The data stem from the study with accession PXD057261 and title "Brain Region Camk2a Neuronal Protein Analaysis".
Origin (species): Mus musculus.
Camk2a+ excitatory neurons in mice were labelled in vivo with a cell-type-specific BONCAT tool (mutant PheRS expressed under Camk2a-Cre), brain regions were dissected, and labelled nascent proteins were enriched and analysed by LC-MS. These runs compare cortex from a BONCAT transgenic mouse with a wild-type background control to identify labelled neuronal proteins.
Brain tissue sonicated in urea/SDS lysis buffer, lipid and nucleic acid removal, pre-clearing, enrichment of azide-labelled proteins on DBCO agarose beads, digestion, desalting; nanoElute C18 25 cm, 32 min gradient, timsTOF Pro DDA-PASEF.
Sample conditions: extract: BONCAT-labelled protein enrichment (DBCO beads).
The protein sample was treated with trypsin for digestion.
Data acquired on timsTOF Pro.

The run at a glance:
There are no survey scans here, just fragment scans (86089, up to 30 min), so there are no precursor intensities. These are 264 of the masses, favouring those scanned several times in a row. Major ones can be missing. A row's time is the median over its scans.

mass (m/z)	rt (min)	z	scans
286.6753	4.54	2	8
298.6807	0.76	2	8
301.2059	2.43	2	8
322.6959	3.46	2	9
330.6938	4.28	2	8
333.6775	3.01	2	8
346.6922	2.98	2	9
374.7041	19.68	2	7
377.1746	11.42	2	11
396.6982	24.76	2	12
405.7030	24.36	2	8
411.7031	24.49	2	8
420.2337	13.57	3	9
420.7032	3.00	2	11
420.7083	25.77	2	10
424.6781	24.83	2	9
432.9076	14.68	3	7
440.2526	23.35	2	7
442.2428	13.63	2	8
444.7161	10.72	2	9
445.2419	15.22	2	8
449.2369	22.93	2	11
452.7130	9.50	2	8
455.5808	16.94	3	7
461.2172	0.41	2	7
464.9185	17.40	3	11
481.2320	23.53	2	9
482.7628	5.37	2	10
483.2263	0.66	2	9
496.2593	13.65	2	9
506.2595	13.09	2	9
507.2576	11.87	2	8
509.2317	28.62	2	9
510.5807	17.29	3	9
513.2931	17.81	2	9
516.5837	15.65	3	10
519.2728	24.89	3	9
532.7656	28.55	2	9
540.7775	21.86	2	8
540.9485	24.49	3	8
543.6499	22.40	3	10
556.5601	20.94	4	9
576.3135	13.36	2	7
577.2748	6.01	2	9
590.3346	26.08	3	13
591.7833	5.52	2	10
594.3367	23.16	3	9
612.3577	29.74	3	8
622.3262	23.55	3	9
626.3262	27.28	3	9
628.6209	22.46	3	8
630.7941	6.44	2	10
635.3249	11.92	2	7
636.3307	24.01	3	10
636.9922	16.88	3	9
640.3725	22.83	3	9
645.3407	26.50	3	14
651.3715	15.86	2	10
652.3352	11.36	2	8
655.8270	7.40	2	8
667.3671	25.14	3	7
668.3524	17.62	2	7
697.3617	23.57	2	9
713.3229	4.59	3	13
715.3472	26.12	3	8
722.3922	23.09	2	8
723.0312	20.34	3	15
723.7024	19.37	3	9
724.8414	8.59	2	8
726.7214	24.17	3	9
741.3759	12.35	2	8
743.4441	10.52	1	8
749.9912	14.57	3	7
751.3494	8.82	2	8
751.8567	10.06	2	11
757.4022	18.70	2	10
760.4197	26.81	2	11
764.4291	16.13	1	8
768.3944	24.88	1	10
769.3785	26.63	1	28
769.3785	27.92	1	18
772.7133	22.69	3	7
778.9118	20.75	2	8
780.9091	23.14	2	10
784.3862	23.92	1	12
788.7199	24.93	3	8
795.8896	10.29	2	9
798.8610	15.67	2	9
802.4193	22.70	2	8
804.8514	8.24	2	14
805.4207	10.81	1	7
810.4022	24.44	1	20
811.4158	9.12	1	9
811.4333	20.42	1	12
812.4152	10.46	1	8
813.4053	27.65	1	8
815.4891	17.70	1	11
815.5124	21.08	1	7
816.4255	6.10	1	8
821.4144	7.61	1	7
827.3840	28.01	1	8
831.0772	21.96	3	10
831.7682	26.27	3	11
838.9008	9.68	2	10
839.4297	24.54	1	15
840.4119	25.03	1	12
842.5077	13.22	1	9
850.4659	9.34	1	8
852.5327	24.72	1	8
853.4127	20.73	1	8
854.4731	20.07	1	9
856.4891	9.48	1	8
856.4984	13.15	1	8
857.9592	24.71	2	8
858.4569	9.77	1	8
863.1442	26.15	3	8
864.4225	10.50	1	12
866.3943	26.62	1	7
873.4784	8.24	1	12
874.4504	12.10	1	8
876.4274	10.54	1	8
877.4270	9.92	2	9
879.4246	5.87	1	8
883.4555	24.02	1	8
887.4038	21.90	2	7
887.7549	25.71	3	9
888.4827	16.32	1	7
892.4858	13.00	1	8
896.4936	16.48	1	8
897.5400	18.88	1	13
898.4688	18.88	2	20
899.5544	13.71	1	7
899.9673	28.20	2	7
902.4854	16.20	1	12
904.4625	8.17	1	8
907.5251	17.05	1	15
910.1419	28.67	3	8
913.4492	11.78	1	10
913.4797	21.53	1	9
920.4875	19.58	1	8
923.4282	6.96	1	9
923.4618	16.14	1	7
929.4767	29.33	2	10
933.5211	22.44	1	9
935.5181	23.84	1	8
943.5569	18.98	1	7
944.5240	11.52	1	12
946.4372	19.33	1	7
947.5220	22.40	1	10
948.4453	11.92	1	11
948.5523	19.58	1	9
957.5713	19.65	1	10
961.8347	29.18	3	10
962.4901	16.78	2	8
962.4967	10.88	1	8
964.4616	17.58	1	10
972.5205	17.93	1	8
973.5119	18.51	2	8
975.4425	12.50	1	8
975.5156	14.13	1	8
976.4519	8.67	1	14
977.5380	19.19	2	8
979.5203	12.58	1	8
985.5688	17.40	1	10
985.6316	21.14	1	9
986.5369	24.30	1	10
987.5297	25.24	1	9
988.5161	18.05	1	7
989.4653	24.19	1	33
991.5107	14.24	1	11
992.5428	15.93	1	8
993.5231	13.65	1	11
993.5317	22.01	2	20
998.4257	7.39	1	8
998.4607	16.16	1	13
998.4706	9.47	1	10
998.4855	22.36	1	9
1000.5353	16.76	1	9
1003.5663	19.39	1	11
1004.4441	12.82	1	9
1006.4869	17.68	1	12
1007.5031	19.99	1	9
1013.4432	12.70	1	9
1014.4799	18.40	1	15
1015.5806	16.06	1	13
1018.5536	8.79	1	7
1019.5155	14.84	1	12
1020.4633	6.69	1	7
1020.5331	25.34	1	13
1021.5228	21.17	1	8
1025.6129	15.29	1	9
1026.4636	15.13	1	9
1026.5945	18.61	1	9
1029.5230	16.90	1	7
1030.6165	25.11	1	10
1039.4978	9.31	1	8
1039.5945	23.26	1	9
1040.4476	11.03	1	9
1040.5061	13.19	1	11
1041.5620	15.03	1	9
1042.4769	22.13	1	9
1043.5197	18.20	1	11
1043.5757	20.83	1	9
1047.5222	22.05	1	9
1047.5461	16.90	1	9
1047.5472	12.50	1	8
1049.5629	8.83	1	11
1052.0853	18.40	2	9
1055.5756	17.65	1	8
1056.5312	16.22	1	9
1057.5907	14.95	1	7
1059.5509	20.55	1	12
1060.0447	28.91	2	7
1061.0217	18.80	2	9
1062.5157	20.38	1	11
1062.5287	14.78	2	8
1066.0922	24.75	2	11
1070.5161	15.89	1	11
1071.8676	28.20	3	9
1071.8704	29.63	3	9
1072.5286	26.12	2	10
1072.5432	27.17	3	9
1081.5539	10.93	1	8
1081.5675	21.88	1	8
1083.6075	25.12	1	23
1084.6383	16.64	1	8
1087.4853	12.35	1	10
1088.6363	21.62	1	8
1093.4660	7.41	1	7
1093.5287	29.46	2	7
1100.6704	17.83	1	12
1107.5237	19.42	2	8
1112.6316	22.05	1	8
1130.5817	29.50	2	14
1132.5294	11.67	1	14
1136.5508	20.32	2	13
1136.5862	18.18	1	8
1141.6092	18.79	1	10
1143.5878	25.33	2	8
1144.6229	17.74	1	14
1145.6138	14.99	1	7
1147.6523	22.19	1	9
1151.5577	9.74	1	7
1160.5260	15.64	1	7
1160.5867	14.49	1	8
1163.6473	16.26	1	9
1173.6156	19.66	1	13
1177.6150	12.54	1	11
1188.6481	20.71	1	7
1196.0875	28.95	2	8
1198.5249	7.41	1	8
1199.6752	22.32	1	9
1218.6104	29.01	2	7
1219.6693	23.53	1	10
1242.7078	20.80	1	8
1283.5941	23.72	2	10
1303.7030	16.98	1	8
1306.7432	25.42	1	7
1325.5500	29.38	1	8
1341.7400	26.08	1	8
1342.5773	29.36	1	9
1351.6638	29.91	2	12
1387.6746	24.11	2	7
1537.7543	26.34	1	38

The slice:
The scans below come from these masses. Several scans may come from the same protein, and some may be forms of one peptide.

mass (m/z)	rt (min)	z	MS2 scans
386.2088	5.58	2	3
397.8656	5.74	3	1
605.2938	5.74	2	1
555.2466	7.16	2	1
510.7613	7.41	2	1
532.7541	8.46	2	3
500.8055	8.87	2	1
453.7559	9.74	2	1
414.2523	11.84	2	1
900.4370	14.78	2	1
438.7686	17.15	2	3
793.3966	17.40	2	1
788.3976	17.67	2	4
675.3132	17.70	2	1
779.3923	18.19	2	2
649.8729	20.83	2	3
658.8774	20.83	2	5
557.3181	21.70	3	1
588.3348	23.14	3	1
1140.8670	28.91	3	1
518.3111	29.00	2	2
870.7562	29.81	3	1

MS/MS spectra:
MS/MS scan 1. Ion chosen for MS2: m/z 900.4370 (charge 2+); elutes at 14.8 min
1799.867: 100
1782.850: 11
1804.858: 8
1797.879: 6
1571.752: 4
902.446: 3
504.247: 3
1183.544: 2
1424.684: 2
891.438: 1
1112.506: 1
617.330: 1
Fragment annotation:
mz,ion
1112.506,y10
1183.544,y11 +A
1424.684,y13 +QI
1571.752,y14 +F
504.247,b4
617.330,b5 +I
891.438,precursor-18^2
1799.867,precursor
Proposed peptide: EVFQIASNDHDAAINR, probable
Source protein: DCC-interacting protein 13-alpha (Appl1, Q8K3H0)

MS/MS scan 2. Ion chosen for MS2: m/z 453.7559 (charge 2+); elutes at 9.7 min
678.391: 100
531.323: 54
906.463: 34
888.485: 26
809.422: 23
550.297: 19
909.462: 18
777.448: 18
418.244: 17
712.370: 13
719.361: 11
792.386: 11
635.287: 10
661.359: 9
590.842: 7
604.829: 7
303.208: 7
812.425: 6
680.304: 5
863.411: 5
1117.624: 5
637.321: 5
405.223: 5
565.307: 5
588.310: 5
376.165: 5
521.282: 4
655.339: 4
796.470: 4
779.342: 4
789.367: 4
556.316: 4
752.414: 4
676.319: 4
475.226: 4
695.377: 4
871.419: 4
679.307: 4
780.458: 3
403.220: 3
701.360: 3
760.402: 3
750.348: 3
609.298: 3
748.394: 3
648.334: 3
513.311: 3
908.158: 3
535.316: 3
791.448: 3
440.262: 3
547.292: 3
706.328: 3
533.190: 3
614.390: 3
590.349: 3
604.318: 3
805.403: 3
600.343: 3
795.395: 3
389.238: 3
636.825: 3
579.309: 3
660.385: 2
Fragment annotation:
mz,ion
303.208,y2 +RK
418.244,y3 +D
531.323,y4 +L
678.391,y5 +F
777.448,y6 +V
389.238,y6^2
760.402,b6
513.311,y4-18
660.385,y5-18
661.359,y5-17
Proposed peptide: EVFLDRK, secure
Source protein: Ubiquitin carboxyl-terminal hydrolase 33 (Usp33, Q8R5K2)

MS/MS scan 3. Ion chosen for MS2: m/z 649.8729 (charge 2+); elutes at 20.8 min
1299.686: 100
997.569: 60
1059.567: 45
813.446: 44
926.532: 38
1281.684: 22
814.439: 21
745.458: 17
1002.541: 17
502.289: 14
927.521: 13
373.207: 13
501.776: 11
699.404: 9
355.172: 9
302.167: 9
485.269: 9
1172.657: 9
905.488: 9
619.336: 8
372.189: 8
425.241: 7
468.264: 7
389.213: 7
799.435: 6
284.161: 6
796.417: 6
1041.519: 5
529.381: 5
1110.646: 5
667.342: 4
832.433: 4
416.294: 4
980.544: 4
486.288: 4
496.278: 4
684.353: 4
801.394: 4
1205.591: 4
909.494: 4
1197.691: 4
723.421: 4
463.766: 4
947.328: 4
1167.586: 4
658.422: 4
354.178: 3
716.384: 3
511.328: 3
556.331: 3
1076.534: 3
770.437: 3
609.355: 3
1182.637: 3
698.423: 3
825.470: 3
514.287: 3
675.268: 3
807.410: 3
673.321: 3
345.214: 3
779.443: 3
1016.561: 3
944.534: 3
Fragment annotation:
mz,ion
389.213,y3 +NQK
502.289,y4 +I
698.423,y6 +T(-18.01)I
813.446,y7 +D
926.532,y8 +I
463.766,y8^2
997.569,y9 +A
1110.646,y10 +I
1197.691,y11 +S
302.167,b3 +TSI
373.207,b4 +A
486.288,b5 +I
684.353,b7 +DT(-18.01)
372.189,y3-17
485.269,y4-17
796.417,y7-17
909.494,y8-17
980.544,y9-17
284.161,b3-18
779.443,b8-18
345.214,a4
425.241,int. IDT(-18.01)I
Proposed peptide: TSIAIDT(-18.01)IINQK, uncertain / TSIAID(-18.01)TIINQK, outside chance
Source protein: ATP synthase F(1) complex subunit alpha, mitochondrial (Atp5f1a, Q03265)

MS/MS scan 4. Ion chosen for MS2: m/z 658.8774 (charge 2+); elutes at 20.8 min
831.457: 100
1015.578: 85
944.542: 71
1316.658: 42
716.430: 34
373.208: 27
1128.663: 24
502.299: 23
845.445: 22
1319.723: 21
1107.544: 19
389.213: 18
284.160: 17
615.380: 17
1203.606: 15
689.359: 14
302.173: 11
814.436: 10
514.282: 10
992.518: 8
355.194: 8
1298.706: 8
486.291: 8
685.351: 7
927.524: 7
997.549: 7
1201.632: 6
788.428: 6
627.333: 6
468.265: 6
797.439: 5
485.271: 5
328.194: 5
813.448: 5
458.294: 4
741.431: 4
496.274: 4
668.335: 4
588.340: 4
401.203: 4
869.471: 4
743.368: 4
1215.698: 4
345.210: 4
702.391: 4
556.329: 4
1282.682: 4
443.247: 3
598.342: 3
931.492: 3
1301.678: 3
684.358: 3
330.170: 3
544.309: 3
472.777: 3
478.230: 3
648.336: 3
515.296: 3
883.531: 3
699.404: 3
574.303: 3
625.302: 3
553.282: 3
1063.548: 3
Fragment annotation:
mz,ion
389.213,y3 +NQK
502.299,y4 +I
615.380,y5 +I
716.430,y6 +T
831.457,y7 +D
944.542,y8 +I
472.777,y8^2
1015.578,y9 +A
1128.663,y10 +I
1215.698,y11 +S
302.173,b3 +TSI
373.208,b4 +A
486.291,b5 +I
485.271,y4-17
699.404,y6-17
813.448,y7-18
814.436,y7-17
284.160,b3-18
355.194,b4-18
684.358,b7-18
797.439,b8-18
458.294,a5
401.203,int. AIDT
443.247,int. IDTI
Proposed peptide: TSIAIDTIINQK, secure
Source protein: ATP synthase F(1) complex subunit alpha, mitochondrial (Atp5f1a, Q03265)

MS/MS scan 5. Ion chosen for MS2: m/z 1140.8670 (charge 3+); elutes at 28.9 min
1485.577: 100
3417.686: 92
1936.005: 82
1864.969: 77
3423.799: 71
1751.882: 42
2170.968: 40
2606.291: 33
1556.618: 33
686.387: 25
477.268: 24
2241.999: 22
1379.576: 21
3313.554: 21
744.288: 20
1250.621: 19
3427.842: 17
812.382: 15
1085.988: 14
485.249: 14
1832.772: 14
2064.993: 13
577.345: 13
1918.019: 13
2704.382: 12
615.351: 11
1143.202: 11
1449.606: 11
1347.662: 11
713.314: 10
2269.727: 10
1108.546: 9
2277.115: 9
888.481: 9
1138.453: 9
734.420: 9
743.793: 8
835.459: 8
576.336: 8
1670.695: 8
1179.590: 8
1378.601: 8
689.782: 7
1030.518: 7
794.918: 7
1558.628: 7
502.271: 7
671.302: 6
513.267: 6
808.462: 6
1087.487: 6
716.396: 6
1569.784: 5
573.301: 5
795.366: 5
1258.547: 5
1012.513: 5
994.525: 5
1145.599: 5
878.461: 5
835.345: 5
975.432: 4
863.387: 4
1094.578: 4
Fragment annotation:
mz,ion
485.249,y3 +YFR
671.302,y5 +GE
1485.577,y12
1556.618,y13 +A
835.345,y14^2 +L
1832.772,y15 +Y
2170.968,y18 +PLQ
1085.988,y18^2
2241.999,y19 +A
477.268,b4
576.336,b5 +V
734.420,b7 +SA
835.459,b8 +T
1108.546,b11 +ASD
1179.590,b12 +A
1250.621,b13 +A
1347.662,b14 +P
1751.882,b17 +LQY
1864.969,b18 +L
1936.005,b19 +A
716.396,b7-18
888.481,b9-18
1918.019,b19-18
615.351,int. PLQYL
686.387,int. PLQYLA
Proposed peptide: YTIVVSATASDAAPLQYLAPYSGC(+57.02)SM(+31.99)GEYFR, uncertain
Source protein: ATP synthase F(1) complex subunit alpha, mitochondrial (Atp5f1a, Q03265), if the peptide is right

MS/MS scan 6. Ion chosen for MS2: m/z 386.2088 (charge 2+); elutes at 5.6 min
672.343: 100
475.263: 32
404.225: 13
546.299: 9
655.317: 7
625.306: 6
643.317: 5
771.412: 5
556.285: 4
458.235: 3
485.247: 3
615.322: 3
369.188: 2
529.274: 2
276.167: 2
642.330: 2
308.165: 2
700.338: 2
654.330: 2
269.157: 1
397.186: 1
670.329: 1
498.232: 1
Fragment annotation:
mz,ion
276.167,y2 +TR
404.225,y3 +Q
475.263,y4 +A
546.299,y5 +A
615.322,y6 +S(-18.01)
308.165,y6^2
672.343,y7 +G
458.235,y4-17
529.274,y5-17
654.330,y7-18
655.317,y7-17
771.412,precursor
Proposed peptide: VGS(-18.01)AAQTR, probable
Source protein: ATP synthase F(1) complex subunit alpha, mitochondrial (Atp5f1a, Q03265)

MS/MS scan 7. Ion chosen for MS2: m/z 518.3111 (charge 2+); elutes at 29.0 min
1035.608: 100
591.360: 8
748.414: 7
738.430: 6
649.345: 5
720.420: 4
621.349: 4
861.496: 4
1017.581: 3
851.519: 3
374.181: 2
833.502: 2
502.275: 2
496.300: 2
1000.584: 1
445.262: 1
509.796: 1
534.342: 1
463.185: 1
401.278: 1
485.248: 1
Fragment annotation:
mz,ion
534.342,y4
591.360,y5 +G
738.430,y6 +F
851.519,y7 +L
445.262,b3 +(+27.99)-RLF
502.275,b4 +G
649.345,b5 +F
748.414,b6 +V
861.496,b7 +L
485.248,b4-17
621.349,a5
720.420,a6
833.502,a7
509.796,precursor-17^2
1035.608,precursor
Proposed peptide: (+27.99)-RLFGFVLR, probable
Source protein: DCC-interacting protein 13-alpha (Appl1, Q8K3H0)

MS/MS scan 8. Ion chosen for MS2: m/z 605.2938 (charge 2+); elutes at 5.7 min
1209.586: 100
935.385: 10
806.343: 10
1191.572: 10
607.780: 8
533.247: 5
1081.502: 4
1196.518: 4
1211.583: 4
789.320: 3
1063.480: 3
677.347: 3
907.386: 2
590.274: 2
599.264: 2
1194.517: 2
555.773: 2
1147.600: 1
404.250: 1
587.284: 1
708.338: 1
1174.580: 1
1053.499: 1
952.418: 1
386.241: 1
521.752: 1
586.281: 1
Fragment annotation:
mz,ion
404.250,y3 +EKK
677.347,y6 +GTD
533.247,b4
590.274,b5 +G
806.343,b7 +TD
935.385,b8 +E
1063.480,b9 +K
386.241,y3-18
789.320,b7-17
907.386,a8
1209.586,precursor
Proposed peptide: RFNDGTDEKK, secure
Source protein: ATP synthase F(1) complex subunit alpha, mitochondrial (Atp5f1a, Q03265)

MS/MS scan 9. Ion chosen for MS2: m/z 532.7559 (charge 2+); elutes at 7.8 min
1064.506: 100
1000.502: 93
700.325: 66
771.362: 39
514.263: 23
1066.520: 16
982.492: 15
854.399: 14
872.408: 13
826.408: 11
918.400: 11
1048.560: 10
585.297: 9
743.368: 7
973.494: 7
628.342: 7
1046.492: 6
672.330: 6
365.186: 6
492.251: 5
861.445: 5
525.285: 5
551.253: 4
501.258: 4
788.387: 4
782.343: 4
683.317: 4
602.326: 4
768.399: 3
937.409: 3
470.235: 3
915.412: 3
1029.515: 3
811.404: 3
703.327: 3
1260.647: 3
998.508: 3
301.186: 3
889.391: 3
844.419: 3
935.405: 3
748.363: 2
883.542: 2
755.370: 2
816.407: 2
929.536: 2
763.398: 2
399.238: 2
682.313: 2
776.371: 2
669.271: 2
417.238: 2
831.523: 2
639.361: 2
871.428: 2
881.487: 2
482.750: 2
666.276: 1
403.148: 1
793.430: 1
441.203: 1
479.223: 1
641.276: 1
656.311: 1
Fragment annotation:
mz,ion
365.186,y3 +AM(+15.99)K
551.253,y5 +AD
666.276,y6 +D
399.238,b3 +(+27.99)-RLT
514.263,b4 +D
585.297,b5 +A
700.325,b6 +D
771.362,b7 +A
918.400,b8 +M(+15.99)
301.186,y3-64
703.327,y7-64
816.407,y8-64
682.313,b6-18
854.399,b8-64
672.330,a6
743.368,a7
1064.506,precursor
403.148,int. TDAD
Proposed peptide: (+27.99)-RLTDADAM(+15.99)K, uncertain / RLT(+27.99)DADAM(+15.99)K, outside chance
Source protein: ATP synthase F(1) complex subunit alpha, mitochondrial (Atp5f1a, Q03265), if the peptide is right

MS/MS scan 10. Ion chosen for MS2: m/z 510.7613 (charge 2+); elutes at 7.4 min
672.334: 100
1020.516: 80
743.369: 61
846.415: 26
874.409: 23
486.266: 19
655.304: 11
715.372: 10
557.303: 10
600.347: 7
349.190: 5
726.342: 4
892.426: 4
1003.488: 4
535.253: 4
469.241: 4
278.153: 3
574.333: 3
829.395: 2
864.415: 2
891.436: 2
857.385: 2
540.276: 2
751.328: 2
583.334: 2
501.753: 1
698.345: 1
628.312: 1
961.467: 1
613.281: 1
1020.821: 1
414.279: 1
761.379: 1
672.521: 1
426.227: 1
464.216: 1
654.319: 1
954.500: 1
Fragment annotation:
mz,ion
278.153,y2 +MK
349.190,y3 +A
464.216,y4 +D
535.253,y5 +A
751.328,y7 +TD
864.415,y8 +L
486.266,b4
557.303,b5 +A
672.334,b6 +D
743.369,b7 +A
874.409,b8 +M
469.241,b4-17
540.276,b5-17
654.319,b6-18
655.304,b6-17
726.342,b7-17
857.385,b8-17
715.372,a7
846.415,a8
501.753,precursor-18^2
1020.516,precursor
Proposed peptide: RLTDADAMK, secure
Source protein: ATP synthase F(1) complex subunit alpha, mitochondrial (Atp5f1a, Q03265)

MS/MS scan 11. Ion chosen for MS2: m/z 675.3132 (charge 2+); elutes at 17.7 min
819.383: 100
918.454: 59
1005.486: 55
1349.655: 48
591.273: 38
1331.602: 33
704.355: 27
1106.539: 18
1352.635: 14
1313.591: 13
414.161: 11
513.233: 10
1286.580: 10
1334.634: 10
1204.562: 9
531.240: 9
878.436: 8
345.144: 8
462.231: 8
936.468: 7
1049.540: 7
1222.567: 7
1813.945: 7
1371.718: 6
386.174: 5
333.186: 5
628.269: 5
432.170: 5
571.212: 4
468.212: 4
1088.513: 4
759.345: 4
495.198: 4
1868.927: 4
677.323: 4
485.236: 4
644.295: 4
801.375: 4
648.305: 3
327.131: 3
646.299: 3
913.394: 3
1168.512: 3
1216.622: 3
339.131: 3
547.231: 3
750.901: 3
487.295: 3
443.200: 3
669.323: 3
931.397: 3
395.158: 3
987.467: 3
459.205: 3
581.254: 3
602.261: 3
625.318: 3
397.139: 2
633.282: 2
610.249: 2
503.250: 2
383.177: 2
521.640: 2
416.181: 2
Fragment annotation:
mz,ion
333.186,y3 +TGR
462.231,y4 +E
591.273,y5 +E
704.355,y6 +L
819.383,y7 +D
918.454,y8 +V
1005.486,y9 +S
503.250,y9^2
1106.539,y10 +T
345.144,b4
432.170,b5 +S
531.240,b6 +V
759.345,b8 +DL
801.375,y7-18
987.467,y9-18
1088.513,y10-18
327.131,b4-18
414.161,b5-18
513.233,b6-18
628.269,b7-18
Proposed peptide: GADTSVDLEETGR, secure
Source protein: ATP synthase F(1) complex subunit alpha, mitochondrial (Atp5f1a, Q03265)

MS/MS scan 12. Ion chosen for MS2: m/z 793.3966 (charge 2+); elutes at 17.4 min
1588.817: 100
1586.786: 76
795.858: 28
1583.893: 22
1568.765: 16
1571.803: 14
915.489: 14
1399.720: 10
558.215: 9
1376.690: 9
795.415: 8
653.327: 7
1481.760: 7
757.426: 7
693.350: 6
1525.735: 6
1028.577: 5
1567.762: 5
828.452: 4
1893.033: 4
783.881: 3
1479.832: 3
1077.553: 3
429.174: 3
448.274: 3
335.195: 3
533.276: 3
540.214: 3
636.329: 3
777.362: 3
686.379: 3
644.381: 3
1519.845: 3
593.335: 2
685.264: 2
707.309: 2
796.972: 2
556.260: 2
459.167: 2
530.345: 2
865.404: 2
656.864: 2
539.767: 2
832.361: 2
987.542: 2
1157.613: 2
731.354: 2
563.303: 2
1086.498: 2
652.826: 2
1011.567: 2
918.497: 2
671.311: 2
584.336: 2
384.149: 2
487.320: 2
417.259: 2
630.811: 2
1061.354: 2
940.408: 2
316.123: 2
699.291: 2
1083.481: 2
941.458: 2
Fragment annotation:
mz,ion
335.195,y3 +TSK
448.274,y4 +L
686.379,y6 +TH
757.426,y7 +A
828.452,y8 +A
915.489,y9 +S
1028.577,y10 +L
1157.613,y11 +E
636.329,y12^2 +N
1399.720,y13 +Q
429.174,b4
558.215,b5 +E
671.311,b6 +L
1011.567,y10-17
540.214,b5-18
Proposed peptide: DAQNELSAATHLTSK, secure
Source protein: DCC-interacting protein 13-alpha (Appl1, Q8K3H0)

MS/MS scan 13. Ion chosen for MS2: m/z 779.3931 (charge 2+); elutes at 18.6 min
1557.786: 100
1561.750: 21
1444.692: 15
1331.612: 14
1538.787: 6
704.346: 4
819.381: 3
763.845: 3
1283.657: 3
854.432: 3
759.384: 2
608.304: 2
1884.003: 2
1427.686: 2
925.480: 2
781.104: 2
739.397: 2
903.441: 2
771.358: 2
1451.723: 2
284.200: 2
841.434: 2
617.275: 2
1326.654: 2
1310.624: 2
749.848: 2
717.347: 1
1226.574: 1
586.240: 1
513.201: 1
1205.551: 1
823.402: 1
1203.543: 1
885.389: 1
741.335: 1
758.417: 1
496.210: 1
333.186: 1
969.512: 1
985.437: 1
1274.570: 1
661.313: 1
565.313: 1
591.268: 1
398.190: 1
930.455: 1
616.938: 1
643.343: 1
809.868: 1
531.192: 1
Fragment annotation:
mz,ion
333.186,y3 +TGR
591.268,y5 +EE
704.346,y6 +L
819.381,y7 +D
1203.543,y11
1274.570,y12 +A
1331.612,y13 +G
1444.692,y14 +L
284.200,b3 +ILG
739.397,b8
854.432,b9 +D
1326.654,b13
1427.686,y14-17
Proposed peptide: ILGAD(-18.01)TSVDLEETGR, outside chance / ILGADT(-18.01)SVDLEETGR, outside chance / ILGADTS(-18.01)VDLEETGR, outside chance
Source protein: ATP synthase F(1) complex subunit alpha, mitochondrial (Atp5f1a, Q03265)

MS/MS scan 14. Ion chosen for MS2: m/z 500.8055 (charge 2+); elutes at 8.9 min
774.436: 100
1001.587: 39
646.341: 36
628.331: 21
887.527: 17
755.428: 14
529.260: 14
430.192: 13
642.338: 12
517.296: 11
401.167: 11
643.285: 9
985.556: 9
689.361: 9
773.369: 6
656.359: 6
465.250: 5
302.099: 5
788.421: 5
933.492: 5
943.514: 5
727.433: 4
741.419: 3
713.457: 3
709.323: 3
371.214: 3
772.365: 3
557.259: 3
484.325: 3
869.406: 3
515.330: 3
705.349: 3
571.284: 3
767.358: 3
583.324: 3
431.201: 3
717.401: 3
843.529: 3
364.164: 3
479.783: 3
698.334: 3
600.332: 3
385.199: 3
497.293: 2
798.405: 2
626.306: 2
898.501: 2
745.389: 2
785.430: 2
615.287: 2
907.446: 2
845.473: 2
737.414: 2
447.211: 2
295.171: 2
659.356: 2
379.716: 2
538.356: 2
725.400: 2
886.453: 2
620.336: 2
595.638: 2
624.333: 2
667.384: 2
Fragment annotation:
mz,ion
517.296,y5
646.341,y6 +E
774.436,y7 +K
887.527,y8 +I
656.359,b6
755.428,b7 +V
628.331,y6-18
737.414,b7-18
727.433,a7
302.099,int. EGD
401.167,int. EGDV
430.192,int. KEGD
Proposed peptide: LIKEGDVVK, secure
Source protein: ATP synthase F(1) complex subunit alpha, mitochondrial (Atp5f1a, Q03265)

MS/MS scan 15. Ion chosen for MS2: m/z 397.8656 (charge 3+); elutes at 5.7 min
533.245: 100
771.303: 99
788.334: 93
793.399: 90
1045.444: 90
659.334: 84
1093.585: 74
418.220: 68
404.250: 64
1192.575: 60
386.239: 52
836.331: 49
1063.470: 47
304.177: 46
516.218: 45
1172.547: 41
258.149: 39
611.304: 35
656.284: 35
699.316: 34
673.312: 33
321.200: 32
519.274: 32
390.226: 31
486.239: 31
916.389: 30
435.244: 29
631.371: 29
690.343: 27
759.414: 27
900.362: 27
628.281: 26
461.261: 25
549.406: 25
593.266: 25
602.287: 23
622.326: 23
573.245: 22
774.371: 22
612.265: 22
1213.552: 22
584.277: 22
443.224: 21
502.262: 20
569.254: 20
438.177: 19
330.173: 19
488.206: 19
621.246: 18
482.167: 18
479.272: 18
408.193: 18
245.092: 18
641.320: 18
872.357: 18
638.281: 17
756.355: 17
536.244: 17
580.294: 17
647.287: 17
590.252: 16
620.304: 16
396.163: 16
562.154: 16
Compared with scan 8, this peptide measures about 18.00 Da lighter. Recurring here: that scan's b4 and y3. Shifted by that mass: that scan's b7 to 788.334, y6 to 659.334.
Fragment annotation:
mz,ion
404.250,y3 +EKK
519.274,y4 +D
659.334,y6 +GT(-18.01)
330.173,y6^2
774.371,y7 +D
304.177,b2 +RF
418.220,b3 +N
533.245,b4 +D
673.312,b6 +GT(-18.01)
788.334,b7 +D
386.239,y3-18
641.320,y6-18
756.355,y7-18
516.218,b4-17
573.245,b5-17
656.284,b6-17
771.303,b7-17
900.362,b8-17
390.226,a3
Proposed peptide: RFNDGT(-18.01)DEKK, favoured / RFNDGTD(-18.01)EKK, outside chance
Source protein: ATP synthase F(1) complex subunit alpha, mitochondrial (Atp5f1a, Q03265)

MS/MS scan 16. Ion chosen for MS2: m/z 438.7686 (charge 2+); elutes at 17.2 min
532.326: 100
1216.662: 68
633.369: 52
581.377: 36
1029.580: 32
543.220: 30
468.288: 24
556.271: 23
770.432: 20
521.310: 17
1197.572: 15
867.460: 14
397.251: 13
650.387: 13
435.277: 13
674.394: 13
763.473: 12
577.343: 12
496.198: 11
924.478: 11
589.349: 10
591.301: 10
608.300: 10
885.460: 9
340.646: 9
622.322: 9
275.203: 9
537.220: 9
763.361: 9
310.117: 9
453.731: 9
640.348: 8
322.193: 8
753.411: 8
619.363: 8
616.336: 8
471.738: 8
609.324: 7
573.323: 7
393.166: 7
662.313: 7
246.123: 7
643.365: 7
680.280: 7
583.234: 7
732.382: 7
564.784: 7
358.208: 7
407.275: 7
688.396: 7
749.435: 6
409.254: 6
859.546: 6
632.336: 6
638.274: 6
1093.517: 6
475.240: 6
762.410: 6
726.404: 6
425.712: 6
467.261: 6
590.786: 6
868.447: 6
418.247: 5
Fragment annotation:
mz,ion
468.288,y4
581.377,y5 +L
Proposed peptide: (-17.03)-QAILLHAK, outside chance
Source protein: Dephospho-CoA kinase domain-containing protein (Dcakd, Q8BHC4), if the peptide is right

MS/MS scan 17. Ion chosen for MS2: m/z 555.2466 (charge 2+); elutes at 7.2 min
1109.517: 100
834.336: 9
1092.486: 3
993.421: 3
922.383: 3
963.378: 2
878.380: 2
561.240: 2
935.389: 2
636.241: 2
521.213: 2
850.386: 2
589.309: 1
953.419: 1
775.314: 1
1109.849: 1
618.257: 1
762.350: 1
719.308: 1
Fragment annotation:
mz,ion
561.240,b4
618.257,b5 +G
719.308,b6 +T
834.336,b7 +D
963.378,b8 +E
935.389,a8
Proposed peptide: (+27.99)-RFNDGTDEK, outside chance
Source protein: ATP synthase F(1) complex subunit alpha, mitochondrial (Atp5f1a, Q03265), if the peptide is right

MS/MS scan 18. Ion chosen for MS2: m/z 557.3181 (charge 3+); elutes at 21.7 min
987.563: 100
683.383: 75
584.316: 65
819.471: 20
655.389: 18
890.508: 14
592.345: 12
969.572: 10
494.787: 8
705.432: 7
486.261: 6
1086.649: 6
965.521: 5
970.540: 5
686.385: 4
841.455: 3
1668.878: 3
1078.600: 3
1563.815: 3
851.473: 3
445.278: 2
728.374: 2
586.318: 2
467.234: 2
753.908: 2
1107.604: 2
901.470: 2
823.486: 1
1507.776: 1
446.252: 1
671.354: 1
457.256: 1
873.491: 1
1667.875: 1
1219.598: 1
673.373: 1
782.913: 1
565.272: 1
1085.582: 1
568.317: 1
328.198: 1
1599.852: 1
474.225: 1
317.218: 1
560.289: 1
Fragment annotation:
mz,ion
317.218,y3 +GIK
445.278,y4 +Q
592.345,y5 +F
705.432,y6 +L
819.471,y7 +N
890.508,y8 +A
987.563,y9 +P
584.316,b6
683.383,b7 +V
851.473,b9 +PA
965.521,b10 +N
1078.600,b11 +L
873.491,y8-17
970.540,y9-17
467.234,b5-18
753.908,b15-17^2
655.389,a7
671.354,int. PANLFQ
Proposed peptide: SRPGSVVPANLFQGIK, secure
Source protein: Ubiquitin carboxyl-terminal hydrolase 33 (Usp33, Q8R5K2)

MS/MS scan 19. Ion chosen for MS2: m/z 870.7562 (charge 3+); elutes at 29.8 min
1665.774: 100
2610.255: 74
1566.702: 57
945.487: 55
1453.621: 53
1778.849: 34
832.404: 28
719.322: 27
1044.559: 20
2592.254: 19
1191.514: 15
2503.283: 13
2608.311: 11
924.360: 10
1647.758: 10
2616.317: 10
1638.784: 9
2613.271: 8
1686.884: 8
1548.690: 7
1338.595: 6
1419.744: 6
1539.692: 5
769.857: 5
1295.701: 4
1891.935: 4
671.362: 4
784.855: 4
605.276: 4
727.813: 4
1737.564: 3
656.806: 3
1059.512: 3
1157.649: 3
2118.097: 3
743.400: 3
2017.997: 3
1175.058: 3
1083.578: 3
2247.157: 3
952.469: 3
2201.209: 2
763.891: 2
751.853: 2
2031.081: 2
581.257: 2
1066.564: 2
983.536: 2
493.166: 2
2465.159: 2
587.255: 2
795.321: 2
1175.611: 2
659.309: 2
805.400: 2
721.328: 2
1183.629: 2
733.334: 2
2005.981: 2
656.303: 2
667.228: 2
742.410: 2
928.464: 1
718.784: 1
Fragment annotation:
mz,ion
605.276,y5
719.322,y6 +N
832.404,y7 +I
945.487,y8 +I
1044.559,y9 +V
1157.649,y10 +L
1419.744,y12 +FD
1686.884,y15 +PGL
2031.081,y18 +SKE
2118.097,y19 +S
2247.157,y20 +E
493.166,b4
667.228,b6 +SS
795.321,b7 +K
924.360,b8 +E
1191.514,b11 +PGL
1338.595,b12 +F
1453.621,b13 +D
1566.702,b14 +L
1665.774,b15 +V
1778.849,b16 +I
1891.935,b17 +I
2005.981,b18 +N
1175.058,b21^2 +DDL
928.464,y8-17
587.255,b11-18^2
718.784,b13-17^2
1548.690,b14-18
1647.758,b15-18
2610.255,precursor
Proposed peptide: TDM(+15.99)ESSKEPGLFDLVIINDDLDK, secure
Source protein: Guanylate kinase (Guk1, Q64520)

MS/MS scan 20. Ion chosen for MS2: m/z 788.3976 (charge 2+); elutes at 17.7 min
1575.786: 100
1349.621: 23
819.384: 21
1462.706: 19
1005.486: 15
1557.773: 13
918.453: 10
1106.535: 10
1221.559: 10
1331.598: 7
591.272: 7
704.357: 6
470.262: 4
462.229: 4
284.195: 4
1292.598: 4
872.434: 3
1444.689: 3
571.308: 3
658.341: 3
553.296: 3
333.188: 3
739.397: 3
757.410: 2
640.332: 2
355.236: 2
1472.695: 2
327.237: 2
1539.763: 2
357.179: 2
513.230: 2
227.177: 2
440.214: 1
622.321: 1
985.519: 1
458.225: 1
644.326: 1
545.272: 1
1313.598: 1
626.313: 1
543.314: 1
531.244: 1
Relative to scan 11, the neutral mass is about 226.17 Da heavier. Recurring here: scan 11's y3, y4, y5, y6, y7, y8, y9 and y10. Moved by the same mass: that scan's b4 to 571.308 (b6 here), b5 to 658.341 (b7 here), b6 to 757.410 (b8 here), b8 to 985.519 (b10 here).
Fragment annotation:
mz,ion
333.188,y3 +TGR
462.229,y4 +E
591.272,y5 +E
704.357,y6 +L
819.384,y7 +D
918.453,y8 +V
1005.486,y9 +S
1106.535,y10 +T
1221.559,y11 +D
1292.598,y12 +A
1349.621,y13 +G
1462.706,y14 +L
227.177,b2 +IL
284.195,b3 +G
355.236,b4 +A
470.262,b5 +D
571.308,b6 +T
658.341,b7 +S
757.410,b8 +V
872.434,b9 +D
985.519,b10 +L
1331.598,y13-18
1444.689,y14-18
553.296,b6-18
640.332,b7-18
739.397,b8-18
327.237,a4
543.314,a6
1575.786,precursor
357.179,int. LGAD
Proposed peptide: ILGADTSVDLEETGR, secure
Source protein: ATP synthase F(1) complex subunit alpha, mitochondrial (Atp5f1a, Q03265)

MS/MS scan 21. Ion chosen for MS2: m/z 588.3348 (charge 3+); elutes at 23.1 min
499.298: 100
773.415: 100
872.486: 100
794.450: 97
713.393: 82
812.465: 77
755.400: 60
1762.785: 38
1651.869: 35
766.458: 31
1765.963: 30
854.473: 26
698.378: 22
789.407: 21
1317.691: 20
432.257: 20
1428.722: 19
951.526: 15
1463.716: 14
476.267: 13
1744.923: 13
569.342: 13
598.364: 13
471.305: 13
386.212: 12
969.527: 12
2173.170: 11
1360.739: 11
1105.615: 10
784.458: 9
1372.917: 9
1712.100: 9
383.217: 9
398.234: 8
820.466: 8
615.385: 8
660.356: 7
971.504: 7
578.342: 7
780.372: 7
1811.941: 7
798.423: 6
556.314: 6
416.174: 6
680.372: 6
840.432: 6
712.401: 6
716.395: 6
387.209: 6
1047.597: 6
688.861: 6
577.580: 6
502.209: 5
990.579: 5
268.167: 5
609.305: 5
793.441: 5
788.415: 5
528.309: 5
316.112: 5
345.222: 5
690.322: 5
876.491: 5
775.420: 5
Fragment annotation: nothing assigned
Proposed peptide: none found

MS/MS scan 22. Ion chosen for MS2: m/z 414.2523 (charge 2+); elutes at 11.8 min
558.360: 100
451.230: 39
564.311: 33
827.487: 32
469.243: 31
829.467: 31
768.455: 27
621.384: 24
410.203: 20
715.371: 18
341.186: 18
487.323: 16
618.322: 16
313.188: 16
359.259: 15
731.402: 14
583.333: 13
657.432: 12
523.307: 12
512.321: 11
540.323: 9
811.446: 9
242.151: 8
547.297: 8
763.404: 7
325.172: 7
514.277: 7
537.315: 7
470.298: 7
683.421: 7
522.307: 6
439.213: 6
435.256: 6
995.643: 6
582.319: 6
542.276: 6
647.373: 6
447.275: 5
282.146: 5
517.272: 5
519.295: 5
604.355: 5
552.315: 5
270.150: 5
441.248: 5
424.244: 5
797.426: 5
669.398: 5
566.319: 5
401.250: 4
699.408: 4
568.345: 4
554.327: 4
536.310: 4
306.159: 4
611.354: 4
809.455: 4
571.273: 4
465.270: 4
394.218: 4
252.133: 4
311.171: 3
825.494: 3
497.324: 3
Fragment annotation:
mz,ion
359.259,y3 +LVK
487.323,y4 +Q
558.360,y5 +A
657.432,y6 +V
270.150,b3 +ST(-18.01)V
341.186,b4 +A
469.243,b5 +Q
582.319,b6 +L
470.298,y4-17
252.133,b3-18
451.230,b5-18
564.311,b6-18
242.151,a3
313.188,a4
441.248,a5
554.327,a6
Proposed peptide: ST(-18.01)VAQLVK, uncertain / S(-18.01)TVAQLVK, uncertain
Source protein: ATP synthase F(1) complex subunit alpha, mitochondrial (Atp5f1a, Q03265)

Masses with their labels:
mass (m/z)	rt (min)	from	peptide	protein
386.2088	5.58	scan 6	VGS(-18.01)AAQTR	Atp5f1a
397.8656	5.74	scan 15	RFNDGT(-18.01)DEKK (site uncertain)	Atp5f1a
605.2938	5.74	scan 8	RFNDGTDEKK	Atp5f1a
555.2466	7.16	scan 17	(+27.99)-RFNDGTDEK (only a guess)	Atp5f1a, if the peptide is right
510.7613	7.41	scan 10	RLTDADAMK	Atp5f1a
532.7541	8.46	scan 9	(+27.99)-RLTDADAM(+15.99)K (only a guess)	Atp5f1a, if the peptide is right
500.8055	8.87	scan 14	LIKEGDVVK	Atp5f1a
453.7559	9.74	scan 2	EVFLDRK	Usp33
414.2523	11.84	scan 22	ST(-18.01)VAQLVK (site uncertain)	Atp5f1a
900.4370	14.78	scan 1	EVFQIASNDHDAAINR	Appl1
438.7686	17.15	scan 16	(-17.03)-QAILLHAK (only a guess)	Dcakd, if the peptide is right
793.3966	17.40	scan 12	DAQNELSAATHLTSK	Appl1
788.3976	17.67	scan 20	ILGADTSVDLEETGR	Atp5f1a
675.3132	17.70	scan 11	GADTSVDLEETGR	Atp5f1a
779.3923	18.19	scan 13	ILGAD(-18.01)TSVDLEETGR (site uncertain)	Atp5f1a
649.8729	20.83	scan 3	TSIAIDT(-18.01)IINQK (site uncertain)	Atp5f1a
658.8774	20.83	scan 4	TSIAIDTIINQK	Atp5f1a
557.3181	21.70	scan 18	SRPGSVVPANLFQGIK	Usp33
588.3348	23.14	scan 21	no label	-
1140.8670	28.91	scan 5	YTIVVSATASDAAPLQYLAPYSGC(+57.02)SM(+31.99)GEYFR (only a guess)	Atp5f1a, if the peptide is right
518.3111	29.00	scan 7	(+27.99)-RLFGFVLR	Appl1
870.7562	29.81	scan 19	TDM(+15.99)ESSKEPGLFDLVIINDDLDK	Guk1

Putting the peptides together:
- Scans 1, 7 and 12: 3 peptides of DCC-interacting protein 13-alpha (Appl1, Q8K3H0). These scans cover residues 49-63, 131-146 and 581-588 of its 707 residues.
- Scans 2 and 18: 2 peptides of Ubiquitin carboxyl-terminal hydrolase 33 (Usp33, Q8R5K2). These scans cover residues 89-95 and 212-227 of its 909 residues.
- Scans 3, 4, 6, 8, 10, 11, 13, 14, 15, 20 and 22: 8 peptides of ATP synthase F(1) complex subunit alpha, mitochondrial (Atp5f1a, Q03265). These scans cover residues 59-73, 124-132, 219-240, 254-270 and 417-424 of its 553 residues. Scans 5, 9 and 17 may belong here too.